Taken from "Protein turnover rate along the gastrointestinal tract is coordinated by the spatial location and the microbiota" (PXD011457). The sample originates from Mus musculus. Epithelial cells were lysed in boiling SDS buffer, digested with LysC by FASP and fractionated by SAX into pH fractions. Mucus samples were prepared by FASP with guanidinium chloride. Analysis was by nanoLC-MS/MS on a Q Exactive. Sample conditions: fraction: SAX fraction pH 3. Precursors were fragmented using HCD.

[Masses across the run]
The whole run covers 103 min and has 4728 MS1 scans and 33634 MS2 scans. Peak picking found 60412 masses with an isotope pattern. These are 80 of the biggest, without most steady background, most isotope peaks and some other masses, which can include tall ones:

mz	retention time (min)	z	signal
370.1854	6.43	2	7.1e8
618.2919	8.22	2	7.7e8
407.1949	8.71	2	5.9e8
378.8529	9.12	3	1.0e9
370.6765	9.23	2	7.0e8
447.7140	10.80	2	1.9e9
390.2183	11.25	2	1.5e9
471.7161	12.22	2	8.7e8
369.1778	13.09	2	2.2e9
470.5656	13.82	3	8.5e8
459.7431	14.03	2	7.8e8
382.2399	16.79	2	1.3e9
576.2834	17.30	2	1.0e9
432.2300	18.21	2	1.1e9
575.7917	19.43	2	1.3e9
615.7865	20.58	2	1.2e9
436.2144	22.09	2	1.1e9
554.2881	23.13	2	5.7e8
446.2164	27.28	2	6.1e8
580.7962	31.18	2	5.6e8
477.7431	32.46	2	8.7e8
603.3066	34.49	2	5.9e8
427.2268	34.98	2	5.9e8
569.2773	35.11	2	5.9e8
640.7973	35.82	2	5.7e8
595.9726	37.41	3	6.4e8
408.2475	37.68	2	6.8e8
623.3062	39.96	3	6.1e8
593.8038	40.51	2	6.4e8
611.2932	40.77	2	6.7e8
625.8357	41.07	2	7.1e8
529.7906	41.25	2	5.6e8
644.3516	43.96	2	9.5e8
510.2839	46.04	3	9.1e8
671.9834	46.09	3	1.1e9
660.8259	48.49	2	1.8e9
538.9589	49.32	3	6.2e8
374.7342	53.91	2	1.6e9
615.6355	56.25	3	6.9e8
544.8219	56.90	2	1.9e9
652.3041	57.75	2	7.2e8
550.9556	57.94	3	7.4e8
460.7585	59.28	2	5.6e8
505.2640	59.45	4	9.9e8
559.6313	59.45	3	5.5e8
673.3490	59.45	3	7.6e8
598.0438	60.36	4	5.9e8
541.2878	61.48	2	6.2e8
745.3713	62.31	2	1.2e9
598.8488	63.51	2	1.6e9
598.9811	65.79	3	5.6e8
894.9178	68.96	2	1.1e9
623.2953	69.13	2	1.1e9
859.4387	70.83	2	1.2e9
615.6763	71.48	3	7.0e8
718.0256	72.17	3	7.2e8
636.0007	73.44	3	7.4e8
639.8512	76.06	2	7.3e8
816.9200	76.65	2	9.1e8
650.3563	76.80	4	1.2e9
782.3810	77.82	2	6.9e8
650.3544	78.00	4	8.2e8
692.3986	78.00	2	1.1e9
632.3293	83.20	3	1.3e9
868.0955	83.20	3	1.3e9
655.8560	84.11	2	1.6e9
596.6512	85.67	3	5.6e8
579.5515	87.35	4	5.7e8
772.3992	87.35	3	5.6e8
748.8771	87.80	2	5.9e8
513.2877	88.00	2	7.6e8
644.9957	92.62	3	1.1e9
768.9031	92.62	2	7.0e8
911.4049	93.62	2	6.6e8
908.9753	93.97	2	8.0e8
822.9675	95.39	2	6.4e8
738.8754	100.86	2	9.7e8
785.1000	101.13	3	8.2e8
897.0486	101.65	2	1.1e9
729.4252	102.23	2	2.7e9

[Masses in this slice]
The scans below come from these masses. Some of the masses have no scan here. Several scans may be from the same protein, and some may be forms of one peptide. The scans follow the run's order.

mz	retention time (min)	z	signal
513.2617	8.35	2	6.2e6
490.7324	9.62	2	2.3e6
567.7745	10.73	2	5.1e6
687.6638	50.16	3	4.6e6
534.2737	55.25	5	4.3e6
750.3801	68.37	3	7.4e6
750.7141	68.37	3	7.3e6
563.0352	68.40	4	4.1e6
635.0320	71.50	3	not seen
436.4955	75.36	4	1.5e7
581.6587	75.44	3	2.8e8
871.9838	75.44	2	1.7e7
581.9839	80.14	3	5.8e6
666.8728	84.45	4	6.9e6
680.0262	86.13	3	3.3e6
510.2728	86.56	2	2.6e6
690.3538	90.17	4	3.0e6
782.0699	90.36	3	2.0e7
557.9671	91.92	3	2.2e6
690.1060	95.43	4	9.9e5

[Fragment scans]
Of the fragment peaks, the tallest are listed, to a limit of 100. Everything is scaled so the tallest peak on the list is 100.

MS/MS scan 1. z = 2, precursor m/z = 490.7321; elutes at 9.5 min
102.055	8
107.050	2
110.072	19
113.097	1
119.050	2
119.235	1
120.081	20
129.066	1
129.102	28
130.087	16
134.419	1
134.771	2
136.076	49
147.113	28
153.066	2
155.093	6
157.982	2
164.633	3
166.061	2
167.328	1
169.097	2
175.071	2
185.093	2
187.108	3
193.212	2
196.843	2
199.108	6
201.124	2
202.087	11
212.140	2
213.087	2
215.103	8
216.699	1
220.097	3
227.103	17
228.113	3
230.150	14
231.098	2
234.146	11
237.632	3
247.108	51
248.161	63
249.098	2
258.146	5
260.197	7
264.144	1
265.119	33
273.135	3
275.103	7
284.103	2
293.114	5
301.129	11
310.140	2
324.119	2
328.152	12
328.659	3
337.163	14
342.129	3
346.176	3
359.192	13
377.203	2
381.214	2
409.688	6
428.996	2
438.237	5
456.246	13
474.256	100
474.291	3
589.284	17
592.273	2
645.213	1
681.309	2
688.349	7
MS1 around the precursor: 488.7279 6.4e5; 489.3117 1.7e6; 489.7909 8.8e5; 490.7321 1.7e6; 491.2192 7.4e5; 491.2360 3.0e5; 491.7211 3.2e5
Interpreted peaks: 147.113 y1, 248.161 y2, 377.203 y3, 474.256 y4, 237.632 y4²⁺, 589.284 y5, 688.349 y6, 293.114 b2, 129.102 y1-H2O, 130.087 y1-NH3, 230.150 y2-H2O, 359.192 y3-H2O, 456.246 y4-H2O, 275.103 b2-H2O, 102.055 a1, 265.119 a2, 185.093 int DP-CO, 187.108 int VD-CO, 199.108 int PE-CO, 213.087 int DP, 215.103 int VD, 227.103 int PE, 231.098 int ET, 310.140 int PET-H2O, 324.119 int DPE-H2O, 328.152 int PET, 342.129 int DPE, 136.076 Imm-Y
Interpretation: EYVDPETK
Conf.: 99%

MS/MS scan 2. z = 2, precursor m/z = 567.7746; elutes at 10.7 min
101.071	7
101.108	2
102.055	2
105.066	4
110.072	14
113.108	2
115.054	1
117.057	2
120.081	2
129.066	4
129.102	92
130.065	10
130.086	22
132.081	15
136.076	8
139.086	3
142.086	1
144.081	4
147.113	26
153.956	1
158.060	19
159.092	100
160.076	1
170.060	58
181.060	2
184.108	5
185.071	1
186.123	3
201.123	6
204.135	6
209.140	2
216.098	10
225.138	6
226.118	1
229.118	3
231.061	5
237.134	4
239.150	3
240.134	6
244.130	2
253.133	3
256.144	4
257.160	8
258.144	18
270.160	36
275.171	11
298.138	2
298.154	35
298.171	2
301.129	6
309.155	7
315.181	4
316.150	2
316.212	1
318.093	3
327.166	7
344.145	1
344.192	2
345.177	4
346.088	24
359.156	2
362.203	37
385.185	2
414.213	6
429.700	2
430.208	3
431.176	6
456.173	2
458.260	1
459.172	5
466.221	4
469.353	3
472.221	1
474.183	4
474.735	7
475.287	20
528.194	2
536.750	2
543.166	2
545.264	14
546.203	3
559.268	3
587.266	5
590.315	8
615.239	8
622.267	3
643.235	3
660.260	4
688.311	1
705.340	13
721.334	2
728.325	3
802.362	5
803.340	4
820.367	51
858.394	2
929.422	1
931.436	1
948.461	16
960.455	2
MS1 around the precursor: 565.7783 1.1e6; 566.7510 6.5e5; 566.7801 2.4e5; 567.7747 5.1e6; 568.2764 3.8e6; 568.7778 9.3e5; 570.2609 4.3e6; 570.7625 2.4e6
Interpreted peaks: 147.113 y1, 275.171 y2, 362.203 y3, 475.287 y4, 590.315 y5, 705.340 y6, 820.367 y7, 948.461 y8, 474.735 y8²⁺, 315.181 b2, 430.208 b3, 660.260 b5, 129.102 y1-H2O, 130.086 y1-NH3, 257.160 y2-H2O, 258.144 y2-NH3, 344.192 y3-H2O, 345.177 y3-NH3, 458.260 y4-NH3, 688.311 y6-NH3, 802.362 y7-H2O, 803.340 y7-NH3, 931.436 y8-NH3, 466.221 y8-NH3²⁺, 298.154 b2-NH3, 643.235 b5-NH3, 201.123 int IS, 216.098 int SQ, 229.118 int DI, 231.061 int DD, 244.130 int KD, 298.138 int DIS-H2O, 316.150 int DIS, 344.145 int DDI, 346.088 int DDD, 359.156 int KDD, 431.176 int DDIS, 459.172 int DDDI, 474.183 int KDDD, 101.071 Imm-Q, 101.108 Imm-K, 159.092 Imm-W
Interpretation: WKDDDISQK
Conf.: 99%
Likely also present: LYHVSDSEGK/2 at m/z 567.78, with 204.135 y2, 414.213 b3, 622.267 y6, 721.334 y7, 858.394 y8

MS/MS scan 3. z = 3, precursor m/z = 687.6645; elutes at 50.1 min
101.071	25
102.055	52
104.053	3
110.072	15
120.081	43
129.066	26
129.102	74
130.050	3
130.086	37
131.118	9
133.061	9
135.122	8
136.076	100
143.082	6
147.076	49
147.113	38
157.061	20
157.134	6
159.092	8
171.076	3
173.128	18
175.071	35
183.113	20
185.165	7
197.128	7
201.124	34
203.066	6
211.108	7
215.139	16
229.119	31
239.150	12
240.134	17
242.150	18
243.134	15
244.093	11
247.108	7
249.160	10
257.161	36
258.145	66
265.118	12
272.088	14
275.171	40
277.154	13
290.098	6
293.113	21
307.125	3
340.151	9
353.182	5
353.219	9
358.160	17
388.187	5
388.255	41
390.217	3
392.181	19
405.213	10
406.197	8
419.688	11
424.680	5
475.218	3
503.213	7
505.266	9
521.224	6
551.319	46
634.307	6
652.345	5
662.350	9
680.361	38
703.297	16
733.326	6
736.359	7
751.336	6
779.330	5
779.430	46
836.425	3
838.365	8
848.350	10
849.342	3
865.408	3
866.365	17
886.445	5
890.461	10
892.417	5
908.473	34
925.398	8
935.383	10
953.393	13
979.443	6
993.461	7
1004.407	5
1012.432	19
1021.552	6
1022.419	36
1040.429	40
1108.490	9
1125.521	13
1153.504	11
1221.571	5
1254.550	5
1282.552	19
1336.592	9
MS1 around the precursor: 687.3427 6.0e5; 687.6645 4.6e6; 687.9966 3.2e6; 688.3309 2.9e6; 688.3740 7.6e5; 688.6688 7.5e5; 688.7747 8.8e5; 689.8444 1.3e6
Interpreted peaks: 147.113 y1, 275.171 y2, 388.255 y3, 551.319 y4, 680.361 y5, 779.430 y6, 390.217 y6²⁺, 908.473 y7, 1021.552 y8, 886.445 y14²⁺, 175.071 b2, 290.098 b3, 703.297 b6, 866.365 b7, 953.393 b8, 1040.429 b9, 1153.504 b10, 1282.552 b11, 129.102 y1-H2O, 130.086 y1-NH3, 257.161 y2-H2O, 258.145 y2-NH3, 662.350 y5-H2O, 890.461 y7-H2O, 157.061 b2-H2O, 272.088 b3-H2O, 848.350 b7-H2O, 849.342 b7-NH3, 424.680 b7-H2O²⁺, 935.383 b8-H2O, 1022.419 b9-H2O, 147.076 a2, 838.365 a7, 925.398 a8, 1012.432 a9, 1125.521 a10, 173.128 int SL-CO, 183.113 int SL-H2O, 201.124 int SL, 203.066 int SD, 211.108 int EV-H2O, 215.139 int LE-CO, 229.119 int EV, 242.150 int LQ, 243.134 int LE, 244.093 int DQ, 249.160 int YL-CO, 265.118 int EY-CO, 277.154 int YL, 293.113 int EY, 340.151 int EVE-H2O, 358.160 int EVE, 388.187 int EYL-H2O, 392.181 int VEY, 405.213 int YLQ, 406.197 int EYL, 505.266 int VEYL, 521.224 int EVEY, 101.071 Imm-Q, 102.055 Imm-E, 136.076 Imm-Y
Interpretation: SSDQERYSSLEVEYLQK
Conf.: 99%

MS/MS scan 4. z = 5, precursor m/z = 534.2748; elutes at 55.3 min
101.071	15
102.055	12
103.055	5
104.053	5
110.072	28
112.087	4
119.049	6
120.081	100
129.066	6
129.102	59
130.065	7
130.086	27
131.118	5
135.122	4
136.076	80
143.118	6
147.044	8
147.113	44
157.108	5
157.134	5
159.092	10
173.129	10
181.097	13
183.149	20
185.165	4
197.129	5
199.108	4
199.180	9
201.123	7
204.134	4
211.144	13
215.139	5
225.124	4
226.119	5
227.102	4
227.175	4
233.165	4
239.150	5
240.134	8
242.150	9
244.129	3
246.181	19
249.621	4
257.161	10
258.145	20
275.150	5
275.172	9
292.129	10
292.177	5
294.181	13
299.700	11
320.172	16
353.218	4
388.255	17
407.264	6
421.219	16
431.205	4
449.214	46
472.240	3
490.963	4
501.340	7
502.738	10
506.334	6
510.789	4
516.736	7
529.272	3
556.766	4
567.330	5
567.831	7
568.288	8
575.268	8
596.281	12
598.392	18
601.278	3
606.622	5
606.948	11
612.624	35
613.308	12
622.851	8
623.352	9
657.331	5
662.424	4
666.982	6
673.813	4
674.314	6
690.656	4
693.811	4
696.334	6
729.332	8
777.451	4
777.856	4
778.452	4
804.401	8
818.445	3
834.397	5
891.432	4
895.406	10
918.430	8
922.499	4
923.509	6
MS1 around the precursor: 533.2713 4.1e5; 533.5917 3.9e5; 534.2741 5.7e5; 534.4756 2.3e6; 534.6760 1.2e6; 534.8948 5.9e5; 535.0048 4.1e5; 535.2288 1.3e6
Interpreted peaks: 147.113 y1, 275.172 y2, 388.255 y3, 501.340 y4, 598.392 y5, 299.700 y5²⁺, 818.445 y14²⁺, 320.172 b2, 449.214 b3, 596.281 b4, 895.406 b7, 516.736 b8²⁺, 918.430 b15²⁺, 612.624 b15³⁺, 666.982 b16³⁺, 690.656 b17³⁺, 129.102 y1-H2O, 130.086 y1-NH3, 257.161 y2-H2O, 258.145 y2-NH3, 431.205 b3-H2O, 292.177 a2, 421.219 a3, 568.288 a4, 173.129 int VT-CO, 183.149 int PI-CO, 199.180 int IL-CO, 201.123 int VT, 211.144 int PI, 227.175 int IL, 242.150 int LQ, 101.071 Imm-Q, 102.055 Imm-E, 110.072 Imm-H, 112.087 Imm-R-NH3, 120.081 Imm-F, 136.076 Imm-Y
Interpretation: RYEFQGNHFQVTRGDYAPILQK
Conf.: 50%
Other contenders: RYEFQGNHFQVTRGDYAPIIQK (prob. 50%)
The I/L forms fit the peaks equally well.

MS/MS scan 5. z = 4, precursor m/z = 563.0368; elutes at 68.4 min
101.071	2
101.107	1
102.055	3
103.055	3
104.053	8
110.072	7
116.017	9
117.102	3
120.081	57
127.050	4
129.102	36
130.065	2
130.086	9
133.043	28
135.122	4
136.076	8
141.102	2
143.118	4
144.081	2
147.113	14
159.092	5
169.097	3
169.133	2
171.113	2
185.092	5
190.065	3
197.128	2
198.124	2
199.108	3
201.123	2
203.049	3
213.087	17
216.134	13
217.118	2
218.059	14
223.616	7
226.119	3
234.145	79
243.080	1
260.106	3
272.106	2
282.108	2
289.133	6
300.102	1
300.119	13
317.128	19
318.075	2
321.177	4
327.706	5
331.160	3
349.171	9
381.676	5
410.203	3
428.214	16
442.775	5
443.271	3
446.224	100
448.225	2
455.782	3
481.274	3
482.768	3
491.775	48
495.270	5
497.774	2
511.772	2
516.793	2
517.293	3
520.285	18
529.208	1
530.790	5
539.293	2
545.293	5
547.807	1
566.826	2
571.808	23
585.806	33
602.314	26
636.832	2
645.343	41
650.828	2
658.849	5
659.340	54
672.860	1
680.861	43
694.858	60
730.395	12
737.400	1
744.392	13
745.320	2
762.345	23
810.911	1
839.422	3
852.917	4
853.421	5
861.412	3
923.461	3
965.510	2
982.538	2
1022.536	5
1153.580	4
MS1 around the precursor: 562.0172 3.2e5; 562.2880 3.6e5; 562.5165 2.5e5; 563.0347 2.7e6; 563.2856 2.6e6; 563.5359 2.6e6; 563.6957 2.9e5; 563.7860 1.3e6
Interpreted peaks: 147.113 y1, 234.145 y2, 349.171 y3, 446.224 y4, 223.616 y4²⁺, 545.293 y5, 602.314 y6, 762.345 y7, 381.676 y7²⁺, 861.412 y8, 321.177 b5²⁺, 982.538 b8, 491.775 b8²⁺, 520.285 b9²⁺, 585.806 b10²⁺, 659.340 b11²⁺, 694.858 b12²⁺, 744.392 b13²⁺, 852.917 b15²⁺, 129.102 y1-H2O, 130.086 y1-NH3, 216.134 y2-H2O, 217.118 y2-NH3, 331.160 y3-H2O, 428.214 y4-H2O, 745.320 y7-NH3, 737.400 b6-NH3, 965.510 b8-NH3, 482.768 b8-H2O²⁺, 1022.536 b9-NH3, 511.772 b9-NH3²⁺, 1153.580 b10-NH3, 650.828 b11-NH3²⁺, 143.118 int AV-CO, 169.133 int VP-CO, 171.113 int AV, 185.092 int PD-CO, 190.065 int C[+57.0215]G-CO, 197.128 int VP, 213.087 int PD, 218.059 int C[+57.0215]G, 260.106 int VC[+57.0215], 282.108 int PDS-H2O, 300.119 int PDS, 317.128 int VC[+57.0215]G, 101.107 Imm-K, 104.053 Imm-M, 120.081 Imm-F, 133.043 Imm-C(cam), 853.421 b15²⁺+i
Interpretation: VNDRRILDGMFAVC[+57.0215]GVPDSK
Conf.: 99%

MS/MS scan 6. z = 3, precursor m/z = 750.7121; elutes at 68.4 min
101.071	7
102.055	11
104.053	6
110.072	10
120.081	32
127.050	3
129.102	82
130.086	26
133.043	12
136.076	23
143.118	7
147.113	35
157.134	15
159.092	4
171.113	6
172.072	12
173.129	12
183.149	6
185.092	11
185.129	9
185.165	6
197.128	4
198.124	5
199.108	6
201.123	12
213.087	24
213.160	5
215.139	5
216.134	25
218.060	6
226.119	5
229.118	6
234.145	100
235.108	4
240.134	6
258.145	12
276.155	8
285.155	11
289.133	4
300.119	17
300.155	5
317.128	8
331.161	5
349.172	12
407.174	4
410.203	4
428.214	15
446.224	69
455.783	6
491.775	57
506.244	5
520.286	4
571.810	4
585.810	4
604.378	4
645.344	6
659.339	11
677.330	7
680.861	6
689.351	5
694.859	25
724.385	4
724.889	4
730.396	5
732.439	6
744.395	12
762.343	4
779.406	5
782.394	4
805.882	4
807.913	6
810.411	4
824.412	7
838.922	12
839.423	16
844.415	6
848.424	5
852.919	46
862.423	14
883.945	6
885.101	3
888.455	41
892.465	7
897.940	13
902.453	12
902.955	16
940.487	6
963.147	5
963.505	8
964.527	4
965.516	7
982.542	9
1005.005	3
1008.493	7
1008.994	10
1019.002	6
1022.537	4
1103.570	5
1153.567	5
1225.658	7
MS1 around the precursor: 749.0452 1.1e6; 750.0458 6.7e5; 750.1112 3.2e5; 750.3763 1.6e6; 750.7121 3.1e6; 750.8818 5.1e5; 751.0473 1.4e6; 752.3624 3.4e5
Interpreted peaks: 147.113 y1, 234.145 y2, 349.172 y3, 446.224 y4, 762.343 y7, 982.542 b8, 491.775 b8²⁺, 520.286 b9²⁺, 585.810 b10²⁺, 659.339 b11²⁺, 694.859 b12²⁺, 744.395 b13²⁺, 824.412 b14²⁺, 852.919 b15²⁺, 902.453 b16²⁺, 1008.493 b18²⁺, 129.102 y1-H2O, 130.086 y1-NH3, 216.134 y2-H2O, 331.161 y3-H2O, 428.214 y4-H2O, 964.527 b8-H2O, 965.516 b8-NH3, 1022.537 b9-NH3, 143.118 int AV-CO, 171.113 int AV, 185.092 int PD-CO, 197.128 int VP, 201.123 int LD-CO, 213.087 int PD, 218.060 int C[+57.0215]G, 229.118 int LD, 300.119 int PDS, 317.128 int VC[+57.0215]G, 407.174 int GMFA, 104.053 Imm-M, 120.081 Imm-F, 133.043 Imm-C(cam), 902.955 b16²⁺+i, 1008.994 b18²⁺+i
Interpretation: VNDRRILDGMFAVC[+57.0215]GVPDSK with an M+1 precursor
Conf.: 99%

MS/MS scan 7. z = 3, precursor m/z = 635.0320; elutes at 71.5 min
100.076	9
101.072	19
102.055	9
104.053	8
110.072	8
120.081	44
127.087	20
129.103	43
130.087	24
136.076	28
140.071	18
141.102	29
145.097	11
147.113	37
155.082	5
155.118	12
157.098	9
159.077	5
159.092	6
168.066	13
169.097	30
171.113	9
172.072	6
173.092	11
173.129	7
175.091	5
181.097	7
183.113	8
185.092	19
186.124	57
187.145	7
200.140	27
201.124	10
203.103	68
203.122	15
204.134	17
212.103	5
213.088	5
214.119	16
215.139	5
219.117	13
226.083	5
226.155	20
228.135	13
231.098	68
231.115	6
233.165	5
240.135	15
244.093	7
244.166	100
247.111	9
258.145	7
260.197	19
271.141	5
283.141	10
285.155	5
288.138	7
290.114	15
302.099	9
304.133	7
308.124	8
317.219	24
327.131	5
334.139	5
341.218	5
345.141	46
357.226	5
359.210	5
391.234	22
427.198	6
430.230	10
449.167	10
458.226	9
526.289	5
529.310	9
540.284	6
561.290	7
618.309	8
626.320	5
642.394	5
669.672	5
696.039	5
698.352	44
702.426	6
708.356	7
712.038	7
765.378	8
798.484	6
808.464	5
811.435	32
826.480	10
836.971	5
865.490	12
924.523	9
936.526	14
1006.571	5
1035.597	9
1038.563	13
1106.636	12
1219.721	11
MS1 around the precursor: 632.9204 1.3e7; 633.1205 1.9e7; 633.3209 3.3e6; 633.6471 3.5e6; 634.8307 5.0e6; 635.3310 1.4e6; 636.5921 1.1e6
Interpreted peaks: 147.113 y1, 702.426 y6, 865.490 y7, 936.526 y8, 1035.597 y9, 1106.636 y10, 1219.721 y11, 214.119 b2, 129.103 y1-H2O, 130.087 y1-NH3, 258.145 y2-H2O, 836.971 y16-NH3²⁺, 283.141 b3-H2O, 186.124 a2, 102.055 Imm-E, 136.076 Imm-Y
Interpretation: NVSLGNVLAVAYAAKREK
Conf.: 90%
Likely also present: TENLLGSYFPK/2 at m/z 634.83, with 231.098 b2, 244.166 y2, 345.141 b3, 391.234 y3, 458.226 b4, 698.352 y6, 811.435 y7, 924.523 y8, 1038.563 y9

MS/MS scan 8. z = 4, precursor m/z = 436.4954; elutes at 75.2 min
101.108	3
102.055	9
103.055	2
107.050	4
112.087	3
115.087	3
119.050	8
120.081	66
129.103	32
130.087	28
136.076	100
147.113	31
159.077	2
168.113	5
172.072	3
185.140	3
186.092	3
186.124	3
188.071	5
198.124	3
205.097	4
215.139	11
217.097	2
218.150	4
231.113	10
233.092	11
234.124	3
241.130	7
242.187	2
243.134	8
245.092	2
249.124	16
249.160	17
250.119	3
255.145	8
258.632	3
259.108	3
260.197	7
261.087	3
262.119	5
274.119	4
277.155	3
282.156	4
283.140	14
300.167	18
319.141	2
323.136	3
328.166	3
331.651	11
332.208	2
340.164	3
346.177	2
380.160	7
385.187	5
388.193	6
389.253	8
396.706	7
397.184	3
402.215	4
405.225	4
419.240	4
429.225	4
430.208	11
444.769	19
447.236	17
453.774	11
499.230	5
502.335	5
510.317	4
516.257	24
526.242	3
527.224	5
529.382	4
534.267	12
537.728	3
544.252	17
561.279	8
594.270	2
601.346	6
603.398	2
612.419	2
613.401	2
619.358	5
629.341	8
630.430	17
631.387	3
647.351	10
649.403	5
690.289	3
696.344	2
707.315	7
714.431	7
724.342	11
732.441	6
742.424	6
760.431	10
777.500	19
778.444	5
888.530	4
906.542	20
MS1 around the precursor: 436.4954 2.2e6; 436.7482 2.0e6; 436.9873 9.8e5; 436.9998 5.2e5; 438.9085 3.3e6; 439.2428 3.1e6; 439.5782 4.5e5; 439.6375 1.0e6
Interpreted peaks: 147.113 y1, 260.197 y2, 529.382 y4, 630.430 y5, 777.500 y6, 389.253 y6²⁺, 906.542 y7, 453.774 y7²⁺, 510.317 y8²⁺, 186.124 b2, 300.167 b3, 447.236 b4, 561.279 b5, 724.342 b6, 129.103 y1-H2O, 130.087 y1-NH3, 242.187 y2-H2O, 612.419 y5-H2O, 613.401 y5-NH3, 888.530 y7-H2O, 444.769 y7-H2O²⁺, 168.113 b2-H2O, 282.156 b3-H2O, 283.140 b3-NH3, 429.225 b4-H2O, 430.208 b4-NH3, 544.252 b5-NH3, 707.315 b6-NH3, 101.108 a1, 419.240 a4, 696.344 a6, 172.072 int GN, 215.139 int IE-CO, 231.113 int FT-H2O, 234.124 int NF-CO, 243.134 int IE, 249.124 int FT, 249.160 int YI-CO, 262.119 int NF, 277.155 int YI, 319.141 int GNF, 405.225 int FTR, 534.267 int EFTR, 102.055 Imm-E, 112.087 Imm-R-NH3, 120.081 Imm-F, 136.076 Imm-Y
Interpretation: KGNFNYIEFTRILK
Conf.: 99%

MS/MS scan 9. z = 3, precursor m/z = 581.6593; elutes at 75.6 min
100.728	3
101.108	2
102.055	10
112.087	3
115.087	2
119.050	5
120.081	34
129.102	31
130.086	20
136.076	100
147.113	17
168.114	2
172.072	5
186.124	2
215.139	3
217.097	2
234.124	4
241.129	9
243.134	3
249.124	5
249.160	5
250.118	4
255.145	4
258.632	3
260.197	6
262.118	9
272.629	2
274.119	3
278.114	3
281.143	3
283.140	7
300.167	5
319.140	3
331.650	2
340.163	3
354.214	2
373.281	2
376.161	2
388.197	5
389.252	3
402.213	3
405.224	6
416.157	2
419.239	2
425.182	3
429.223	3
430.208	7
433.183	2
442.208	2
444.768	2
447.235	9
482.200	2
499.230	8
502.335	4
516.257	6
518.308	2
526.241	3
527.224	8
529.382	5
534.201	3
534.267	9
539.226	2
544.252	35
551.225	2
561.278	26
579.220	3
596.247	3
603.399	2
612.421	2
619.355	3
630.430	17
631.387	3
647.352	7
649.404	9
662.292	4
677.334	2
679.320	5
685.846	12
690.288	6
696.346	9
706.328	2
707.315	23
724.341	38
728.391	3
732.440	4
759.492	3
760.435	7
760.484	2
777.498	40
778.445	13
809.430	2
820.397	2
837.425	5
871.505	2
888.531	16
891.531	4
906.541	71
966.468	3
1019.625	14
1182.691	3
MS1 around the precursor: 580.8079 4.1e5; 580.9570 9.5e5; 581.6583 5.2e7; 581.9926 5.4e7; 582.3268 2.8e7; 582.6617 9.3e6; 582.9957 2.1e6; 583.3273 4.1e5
Same neutral mass as scan 8, at another charge and at about the same time. The peaks in common include that scan's b6, y1, y2, y4, y5, y6, y6²⁺ and y7.
Interpreted peaks: 147.113 y1, 260.197 y2, 373.281 y3, 529.382 y4, 630.430 y5, 777.498 y6, 389.252 y6²⁺, 906.541 y7, 1019.625 y8, 1182.691 y9, 186.124 b2, 300.167 b3, 447.235 b4, 561.278 b5, 281.143 b5²⁺, 724.341 b6, 837.425 b7, 966.468 b8, 685.846 b11²⁺, 129.102 y1-H2O, 130.086 y1-NH3, 612.421 y5-H2O, 759.492 y6-H2O, 888.531 y7-H2O, 444.768 y7-H2O²⁺, 168.114 b2-H2O, 283.140 b3-NH3, 429.223 b4-H2O, 430.208 b4-NH3, 544.252 b5-NH3, 272.629 b5-NH3²⁺, 706.328 b6-H2O, 707.315 b6-NH3, 820.397 b7-NH3, 677.334 b11-NH3²⁺, 101.108 a1, 419.239 a4, 696.346 a6, 809.430 a7, 172.072 int GN, 215.139 int IE-CO, 234.124 int NF-CO, 243.134 int IE, 249.124 int FT, 250.118 int NY-CO, 262.118 int NF, 278.114 int NY, 319.140 int GNF, 376.161 int NFN, 405.224 int FTR, 425.182 int FNY, 433.183 int GNFN, 518.308 int FTRI, 534.267 int EFTR, 539.226 int NFNY, 102.055 Imm-E, 112.087 Imm-R-NH3, 120.081 Imm-F, 136.076 Imm-Y
Interpretation: KGNFNYIEFTRILK
Conf.: 99%

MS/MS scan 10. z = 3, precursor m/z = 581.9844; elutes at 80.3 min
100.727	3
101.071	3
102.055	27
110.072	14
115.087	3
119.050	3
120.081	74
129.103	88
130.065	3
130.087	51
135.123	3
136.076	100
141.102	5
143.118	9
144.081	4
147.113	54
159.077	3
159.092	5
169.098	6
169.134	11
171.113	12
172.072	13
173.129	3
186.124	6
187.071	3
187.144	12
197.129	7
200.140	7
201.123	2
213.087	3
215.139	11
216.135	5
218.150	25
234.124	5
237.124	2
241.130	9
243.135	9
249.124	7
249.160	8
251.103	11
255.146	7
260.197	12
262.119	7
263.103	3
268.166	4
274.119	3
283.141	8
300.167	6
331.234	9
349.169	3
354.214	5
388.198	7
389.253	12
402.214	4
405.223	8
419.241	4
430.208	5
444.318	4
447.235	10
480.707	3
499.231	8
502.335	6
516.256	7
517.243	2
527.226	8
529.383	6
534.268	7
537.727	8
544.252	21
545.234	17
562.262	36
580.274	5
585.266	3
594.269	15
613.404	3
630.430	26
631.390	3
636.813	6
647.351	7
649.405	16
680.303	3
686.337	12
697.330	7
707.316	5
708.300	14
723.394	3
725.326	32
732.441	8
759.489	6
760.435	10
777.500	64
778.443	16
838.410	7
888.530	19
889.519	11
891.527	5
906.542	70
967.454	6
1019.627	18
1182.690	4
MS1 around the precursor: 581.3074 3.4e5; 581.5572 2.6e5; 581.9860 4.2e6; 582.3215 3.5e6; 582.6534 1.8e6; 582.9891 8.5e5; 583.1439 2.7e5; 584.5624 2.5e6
Compared with scan 9, the neutral mass is about 0.98 Da heavier. Shared peaks include scan 9's y2, y4, y5, y6, y6²⁺, y7, y8 and y9. Moved by the same mass, divided by the ion's charge: that scan's b5 to 562.262, b6 to 725.326, b7 to 838.410, b8 to 967.454, b11²⁺ to 686.337.
Interpreted peaks: 147.113 y1, 260.197 y2, 187.144 y3²⁺, 529.383 y4, 630.430 y5, 777.500 y6, 389.253 y6²⁺, 906.542 y7, 1019.627 y8, 1182.690 y9, 186.124 b2, 300.167 b3, 447.235 b4, 562.262 b5, 725.326 b6, 838.410 b7, 967.454 b8, 686.337 b11²⁺, 129.103 y1-H2O, 130.087 y1-NH3, 613.404 y5-NH3, 759.489 y6-H2O, 888.530 y7-H2O, 889.519 y7-NH3, 169.098 b2-NH3, 283.141 b3-NH3, 430.208 b4-NH3, 544.252 b5-H2O, 545.234 b5-NH3, 707.316 b6-H2O, 708.300 b6-NH3, 419.241 a4, 534.268 a5, 697.330 a6, 172.072 int GN, 215.139 int IE-CO, 234.124 int NF-CO, 243.135 int IE, 249.124 int FT, 262.119 int NF, 263.103 int FN[+0.9840], 405.223 int FTR, 102.055 Imm-E, 120.081 Imm-F, 136.076 Imm-Y
Interpretation: KGNFN[+0.9840]YIEFTRILK
Conf.: 99%

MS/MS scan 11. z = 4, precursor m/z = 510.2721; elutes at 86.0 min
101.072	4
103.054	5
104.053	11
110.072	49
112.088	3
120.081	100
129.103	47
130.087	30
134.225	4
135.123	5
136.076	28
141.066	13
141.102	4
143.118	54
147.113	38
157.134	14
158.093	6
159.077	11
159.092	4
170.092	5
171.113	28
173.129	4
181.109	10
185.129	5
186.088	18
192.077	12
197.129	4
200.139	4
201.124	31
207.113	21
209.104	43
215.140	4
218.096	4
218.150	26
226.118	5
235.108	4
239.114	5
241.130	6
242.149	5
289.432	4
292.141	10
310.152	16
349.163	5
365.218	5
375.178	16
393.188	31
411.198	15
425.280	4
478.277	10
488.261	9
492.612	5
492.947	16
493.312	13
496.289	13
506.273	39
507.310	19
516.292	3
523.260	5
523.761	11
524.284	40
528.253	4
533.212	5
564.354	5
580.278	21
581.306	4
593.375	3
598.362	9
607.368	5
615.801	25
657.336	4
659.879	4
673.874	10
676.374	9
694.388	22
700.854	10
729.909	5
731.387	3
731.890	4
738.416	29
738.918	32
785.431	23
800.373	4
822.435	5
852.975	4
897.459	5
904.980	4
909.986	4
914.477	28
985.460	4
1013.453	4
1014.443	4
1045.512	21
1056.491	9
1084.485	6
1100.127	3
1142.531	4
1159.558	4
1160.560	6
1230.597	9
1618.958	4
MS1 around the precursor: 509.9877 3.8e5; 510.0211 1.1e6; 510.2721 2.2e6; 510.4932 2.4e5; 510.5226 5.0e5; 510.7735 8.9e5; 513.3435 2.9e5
Interpreted peaks: 147.113 y1, 218.150 y2, 365.218 y3, 785.431 y6, 914.477 y7, 1045.512 y8, 523.260 y8²⁺, 1159.558 y9, 580.278 y9²⁺, 1230.597 y10, 615.801 y10²⁺, 700.854 y12²⁺, 209.104 b2, 310.152 b3, 411.198 b4, 524.284 b5, 694.388 b7, 129.103 y1-H2O, 130.087 y1-NH3, 200.139 y2-H2O, 201.124 y2-NH3, 1142.531 y9-NH3, 292.141 b3-H2O, 393.188 b4-H2O, 506.273 b5-H2O, 676.374 b7-H2O, 181.109 a2, 496.289 a5, 143.118 int LG-CO, 157.134 int LA-CO, 158.093 int AN-CO, 171.113 int LG, 185.129 int LA, 186.088 int AN, 197.129 int TL-H2O, 215.140 int TL, 239.114 int HT, 242.149 int GLA, 104.053 Imm-M, 110.072 Imm-H, 112.088 Imm-R-NH3, 120.081 Imm-F, 136.076 Imm-Y, 523.761 y8²⁺+i, 1160.560 y9+i
Interpretation: AHTTLLGLANMETRYFAK with an M+1 precursor
Conf.: 99%

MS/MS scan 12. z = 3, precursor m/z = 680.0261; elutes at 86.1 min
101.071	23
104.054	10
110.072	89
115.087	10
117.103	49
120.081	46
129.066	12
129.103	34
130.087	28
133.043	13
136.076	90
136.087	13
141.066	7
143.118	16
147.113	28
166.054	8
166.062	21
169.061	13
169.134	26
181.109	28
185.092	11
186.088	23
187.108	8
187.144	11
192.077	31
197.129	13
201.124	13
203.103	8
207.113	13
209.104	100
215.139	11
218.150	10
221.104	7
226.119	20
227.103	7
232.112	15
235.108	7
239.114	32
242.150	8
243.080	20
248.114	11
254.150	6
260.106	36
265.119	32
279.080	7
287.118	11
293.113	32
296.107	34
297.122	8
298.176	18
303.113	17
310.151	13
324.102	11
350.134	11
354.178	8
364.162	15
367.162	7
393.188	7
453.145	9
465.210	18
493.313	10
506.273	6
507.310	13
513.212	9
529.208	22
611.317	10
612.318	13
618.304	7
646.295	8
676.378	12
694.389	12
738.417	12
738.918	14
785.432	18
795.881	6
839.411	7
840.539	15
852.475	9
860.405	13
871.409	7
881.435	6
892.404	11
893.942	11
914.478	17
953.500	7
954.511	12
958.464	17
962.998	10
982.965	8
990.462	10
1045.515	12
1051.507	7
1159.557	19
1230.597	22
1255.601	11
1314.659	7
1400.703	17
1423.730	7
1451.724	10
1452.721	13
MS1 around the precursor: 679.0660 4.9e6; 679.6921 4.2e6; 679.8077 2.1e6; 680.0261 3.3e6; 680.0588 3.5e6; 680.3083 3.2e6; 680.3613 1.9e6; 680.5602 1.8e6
Interpreted peaks: 147.113 y1, 218.150 y2, 785.432 y6, 914.478 y7, 1045.515 y8, 1159.557 y9, 1230.597 y10, 1400.703 y12, 209.104 b2, 310.151 b3, 694.389 b7, 129.103 y1-H2O, 130.087 y1-NH3, 201.124 y2-NH3, 393.188 b4-H2O, 506.273 b5-H2O, 676.378 b7-H2O, 618.304 b12-NH3²⁺, 181.109 a2, 242.150 int GLA, 104.054 Imm-M, 110.072 Imm-H, 120.081 Imm-F, 136.076 Imm-Y
Interpretation: AHTTLLGLANMETRYFAK with an M+1 precursor
Conf.: 99%

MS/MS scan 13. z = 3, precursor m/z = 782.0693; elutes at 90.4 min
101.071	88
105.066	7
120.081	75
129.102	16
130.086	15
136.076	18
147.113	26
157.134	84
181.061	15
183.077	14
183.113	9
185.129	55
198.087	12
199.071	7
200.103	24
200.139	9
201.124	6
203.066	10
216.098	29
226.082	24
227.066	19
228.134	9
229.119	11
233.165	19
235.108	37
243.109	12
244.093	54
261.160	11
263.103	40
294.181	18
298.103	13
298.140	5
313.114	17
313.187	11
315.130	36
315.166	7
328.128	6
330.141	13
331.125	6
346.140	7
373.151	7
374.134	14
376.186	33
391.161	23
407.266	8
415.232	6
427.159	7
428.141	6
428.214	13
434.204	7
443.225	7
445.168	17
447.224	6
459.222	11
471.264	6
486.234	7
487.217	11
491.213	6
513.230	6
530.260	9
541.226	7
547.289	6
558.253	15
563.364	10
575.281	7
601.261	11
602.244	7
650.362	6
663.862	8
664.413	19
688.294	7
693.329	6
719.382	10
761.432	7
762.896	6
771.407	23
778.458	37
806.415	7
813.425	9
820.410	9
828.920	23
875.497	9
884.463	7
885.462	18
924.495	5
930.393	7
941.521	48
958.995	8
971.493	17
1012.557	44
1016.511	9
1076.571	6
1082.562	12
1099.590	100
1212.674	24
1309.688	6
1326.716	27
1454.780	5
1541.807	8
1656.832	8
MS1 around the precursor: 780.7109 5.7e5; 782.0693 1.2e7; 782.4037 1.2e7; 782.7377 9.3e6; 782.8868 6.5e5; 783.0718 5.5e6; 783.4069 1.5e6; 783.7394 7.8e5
Interpreted peaks: 147.113 y1, 294.181 y2, 407.266 y3, 563.364 y4, 664.413 y5, 778.458 y6, 941.521 y7, 471.264 y7²⁺, 1012.557 y8, 1099.590 y9, 1212.674 y10, 1326.716 y11, 663.862 y11²⁺, 1454.780 y12, 1541.807 y13, 771.407 y13²⁺, 1656.832 y14, 828.920 y14²⁺, 885.462 y15²⁺, 958.995 y16²⁺, 1016.511 y17²⁺, 185.129 b2, 313.187 b3, 428.214 b4, 575.281 b5, 129.102 y1-H2O, 130.086 y1-NH3, 761.432 y6-NH3, 924.495 y7-NH3, 1082.562 y9-NH3, 1309.688 y11-NH3, 719.382 y12-NH3²⁺, 762.896 y13-NH3²⁺, 820.410 y14-NH3²⁺, 558.253 b5-NH3, 157.134 a2, 547.289 a5, 183.113 int LS-H2O, 198.087 int SQ-H2O, 200.103 int AQ, 200.139 int NL-CO, 201.124 int LS, 203.066 int DS, 216.098 int SQ, 228.134 int NL, 229.119 int LD, 233.165 int FL-CO, 235.108 int AY, 243.109 int QN, 244.093 int QD, 261.160 int FL, 263.103 int DF, 313.114 int DSQ-H2O, 315.130 int AQD, 315.166 int NLS, 330.141 int SQN, 331.125 int DSQ, 376.186 int DFL, 391.161 int QDF, 443.225 int SQNL, 445.168 int DSQN, 491.213 int DFLD, 101.071 Imm-Q, 120.081 Imm-F, 136.076 Imm-Y
Interpretation: LAQDFLDSQNLSAYNTRLFK
Conf.: 99%

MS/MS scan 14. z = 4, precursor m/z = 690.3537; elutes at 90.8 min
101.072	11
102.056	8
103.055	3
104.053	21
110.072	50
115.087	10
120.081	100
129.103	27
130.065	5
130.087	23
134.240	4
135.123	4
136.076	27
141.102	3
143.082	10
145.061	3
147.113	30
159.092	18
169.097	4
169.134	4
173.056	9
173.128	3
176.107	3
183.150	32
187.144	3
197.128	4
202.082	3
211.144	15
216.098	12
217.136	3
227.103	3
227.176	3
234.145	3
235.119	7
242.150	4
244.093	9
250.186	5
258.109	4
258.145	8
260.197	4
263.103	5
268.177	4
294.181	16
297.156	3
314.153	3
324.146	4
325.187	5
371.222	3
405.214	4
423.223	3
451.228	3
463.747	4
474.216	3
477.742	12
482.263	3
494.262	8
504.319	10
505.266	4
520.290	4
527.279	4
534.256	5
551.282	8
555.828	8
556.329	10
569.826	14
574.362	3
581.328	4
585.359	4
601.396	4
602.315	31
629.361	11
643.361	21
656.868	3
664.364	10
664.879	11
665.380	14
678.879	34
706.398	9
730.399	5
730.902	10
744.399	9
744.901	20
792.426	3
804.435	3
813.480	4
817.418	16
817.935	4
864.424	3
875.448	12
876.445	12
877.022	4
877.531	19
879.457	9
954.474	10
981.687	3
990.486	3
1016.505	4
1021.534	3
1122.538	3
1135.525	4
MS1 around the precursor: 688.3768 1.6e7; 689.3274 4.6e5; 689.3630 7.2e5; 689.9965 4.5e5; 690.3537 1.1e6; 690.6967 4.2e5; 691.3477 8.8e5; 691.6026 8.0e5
Interpreted peaks: 147.113 y1, 294.181 y2, 423.223 y3, 551.282 y4, 664.364 y5, 792.426 y6, 879.457 y7, 1122.538 y9, 520.290 b9²⁺, 569.826 b10²⁺, 643.361 b11²⁺, 678.879 b12²⁺, 744.399 b13²⁺, 817.935 b14²⁺, 875.448 b15²⁺, 129.103 y1-H2O, 130.087 y1-NH3, 405.214 y3-H2O, 534.256 y4-NH3, 990.486 y8-NH3, 268.177 b2-NH3, 101.072 Imm-Q, 102.056 Imm-E, 104.053 Imm-M, 120.081 Imm-F, 744.901 b13²⁺+i
Interpretation: KRPQRATSNVFAMFDQSQIQEFK with an M+2 precursor
Conf.: 98%

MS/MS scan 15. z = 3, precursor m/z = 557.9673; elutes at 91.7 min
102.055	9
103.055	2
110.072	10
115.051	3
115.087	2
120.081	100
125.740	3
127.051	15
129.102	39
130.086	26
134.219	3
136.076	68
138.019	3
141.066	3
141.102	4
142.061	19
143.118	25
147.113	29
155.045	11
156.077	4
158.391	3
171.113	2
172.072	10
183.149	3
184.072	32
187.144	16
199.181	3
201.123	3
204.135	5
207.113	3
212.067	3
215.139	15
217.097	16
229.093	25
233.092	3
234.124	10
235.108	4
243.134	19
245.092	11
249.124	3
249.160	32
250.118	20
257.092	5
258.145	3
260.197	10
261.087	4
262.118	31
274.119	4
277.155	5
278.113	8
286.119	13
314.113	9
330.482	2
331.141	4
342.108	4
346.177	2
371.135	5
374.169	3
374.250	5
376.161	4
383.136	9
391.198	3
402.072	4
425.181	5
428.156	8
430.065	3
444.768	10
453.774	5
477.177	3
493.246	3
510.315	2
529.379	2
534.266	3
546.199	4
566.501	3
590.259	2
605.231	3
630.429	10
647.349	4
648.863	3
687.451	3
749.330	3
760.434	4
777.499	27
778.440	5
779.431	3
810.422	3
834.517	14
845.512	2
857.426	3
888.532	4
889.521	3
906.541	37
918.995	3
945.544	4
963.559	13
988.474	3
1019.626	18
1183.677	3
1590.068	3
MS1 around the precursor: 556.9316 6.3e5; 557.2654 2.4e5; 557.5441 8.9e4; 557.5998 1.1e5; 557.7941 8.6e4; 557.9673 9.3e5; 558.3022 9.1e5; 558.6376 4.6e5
Against scan 8, this peptide measures about 71.07 Da lighter. Recurring here: that scan's y1, y2, y4, y5, y6, y7, y7²⁺ and y8²⁺. Moved by the same mass: that scan's b2 to 115.051 (b1 here), b3 to 229.093 (b2 here), b4 to 376.161 (b3 here).
Interpreted peaks: 147.113 y1, 260.197 y2, 187.144 y3²⁺, 529.379 y4, 630.429 y5, 777.499 y6, 906.541 y7, 453.774 y7²⁺, 1019.626 y8, 510.315 y8²⁺, 648.863 y10²⁺, 779.431 y12²⁺, 115.051 b1, 229.093 b2, 376.161 b3, 129.102 y1-H2O, 130.086 y1-NH3, 888.532 y7-H2O, 889.521 y7-NH3, 444.768 y7-H2O²⁺, 212.067 b2-NH3, 749.330 b6-NH3, 215.139 int IE-CO, 234.124 int NF-CO, 243.134 int IE, 249.124 int FT, 249.160 int YI-CO, 250.118 int NY-CO, 262.118 int NF, 277.155 int YI, 278.113 int NY, 391.198 int NYI, 425.181 int FNY, 534.266 int EFTR, 102.055 Imm-E, 120.081 Imm-F, 136.076 Imm-Y
Interpretation: [+57.0215]-GNFNYIEFTRILK
Conf.: 85%
Other contenders: none of these (prob. 15%)

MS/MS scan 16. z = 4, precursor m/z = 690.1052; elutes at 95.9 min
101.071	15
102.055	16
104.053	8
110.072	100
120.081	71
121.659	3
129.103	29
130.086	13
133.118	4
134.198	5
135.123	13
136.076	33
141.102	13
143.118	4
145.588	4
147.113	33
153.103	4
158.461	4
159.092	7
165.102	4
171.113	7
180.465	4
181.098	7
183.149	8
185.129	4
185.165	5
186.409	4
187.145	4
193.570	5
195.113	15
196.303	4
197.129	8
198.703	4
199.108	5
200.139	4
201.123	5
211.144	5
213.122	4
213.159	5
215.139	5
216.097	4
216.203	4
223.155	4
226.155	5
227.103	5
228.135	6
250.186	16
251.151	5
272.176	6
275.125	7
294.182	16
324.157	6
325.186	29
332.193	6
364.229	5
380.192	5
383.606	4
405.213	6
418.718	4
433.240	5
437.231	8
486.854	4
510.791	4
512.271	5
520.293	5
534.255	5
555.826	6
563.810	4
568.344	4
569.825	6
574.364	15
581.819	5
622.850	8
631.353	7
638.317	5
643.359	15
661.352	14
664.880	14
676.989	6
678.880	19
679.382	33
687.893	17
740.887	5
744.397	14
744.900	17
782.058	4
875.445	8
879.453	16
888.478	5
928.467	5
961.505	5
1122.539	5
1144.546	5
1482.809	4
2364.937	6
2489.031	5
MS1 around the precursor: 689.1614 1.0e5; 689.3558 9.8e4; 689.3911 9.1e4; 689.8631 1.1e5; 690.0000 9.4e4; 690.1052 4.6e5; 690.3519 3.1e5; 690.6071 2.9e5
Interpreted peaks: 147.113 y1, 294.182 y2, 879.453 y7, 1122.539 y9, 520.293 b9²⁺, 569.825 b10²⁺, 643.359 b11²⁺, 678.880 b12²⁺, 744.397 b13²⁺, 875.445 b15²⁺, 129.103 y1-H2O, 130.086 y1-NH3, 405.213 y3-H2O, 534.255 y4-NH3, 101.071 Imm-Q, 102.055 Imm-E, 104.053 Imm-M, 120.081 Imm-F, 679.382 b12²⁺+i, 744.900 b13²⁺+i
Interpretation: KRPQRATSNVFAMFDQSQIQEFK with an M+1 precursor
Conf.: 90%

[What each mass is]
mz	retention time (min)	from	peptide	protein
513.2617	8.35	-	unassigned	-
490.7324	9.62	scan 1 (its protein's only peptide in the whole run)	EYVDPETK	Csnk1g1 (rests on one peptide)
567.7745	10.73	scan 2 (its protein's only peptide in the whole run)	WKDDDISQK	Hccs (rests on one peptide)
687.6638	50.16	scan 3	SSDQERYSSLEVEYLQK	Nup133
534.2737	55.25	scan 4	RYEFQGNHFQVTRGDYAPILQK (I or L uncertain)	Dpp3
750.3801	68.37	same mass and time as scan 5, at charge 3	VNDRRILDGMFAVC[+57.0215]GVPDSK	Hars1
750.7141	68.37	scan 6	VNDRRILDGMFAVC[+57.0215]GVPDSK with an M+1 precursor	Hars1
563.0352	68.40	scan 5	VNDRRILDGMFAVC[+57.0215]GVPDSK	Hars1
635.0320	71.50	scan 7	NVSLGNVLAVAYAAKREK	Dpp3
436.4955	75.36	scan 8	KGNFNYIEFTRILK	Myl12b
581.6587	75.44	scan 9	KGNFNYIEFTRILK	Myl12b
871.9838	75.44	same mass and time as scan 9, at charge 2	KGNFNYIEFTRILK	Myl12b
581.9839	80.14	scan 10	KGNFN[+0.9840]YIEFTRILK	Myl12b
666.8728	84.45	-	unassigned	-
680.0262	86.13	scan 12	AHTTLLGLANMETRYFAK with an M+1 precursor	Nup133
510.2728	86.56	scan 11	AHTTLLGLANMETRYFAK with an M+1 precursor	Nup133
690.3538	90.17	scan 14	KRPQRATSNVFAMFDQSQIQEFK with an M+2 precursor	Myl12b (or a close relative)
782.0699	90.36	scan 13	LAQDFLDSQNLSAYNTRLFK	Dpp3
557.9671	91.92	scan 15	[+57.0215]-GNFNYIEFTRILK	Myl12b
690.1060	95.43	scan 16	KRPQRATSNVFAMFDQSQIQEFK with an M+1 precursor	Myl12b (or a close relative)

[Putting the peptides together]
- Scans 3, 11 and 12: 2 peptides of Nuclear pore complex protein Nup133 (Nup133, Q8R0G9). These scans cover residues 825-841 and 948-965 of its 1155 residues.
- Scans 4, 7 and 13: 3 peptides of Dipeptidyl peptidase 3 (Dpp3, Q99KK7). These scans cover residues 183-202, 236-257 and 406-423 of its 738 residues.
- Scans 8, 9, 10, 14, 15 and 16: 3 peptides of Myosin regulatory light chain 12B (Myl12b, Q3THE2). These scans cover residues 13-35 and 151-164 of its 172 residues. 1 of the peptides could also come from a close relative.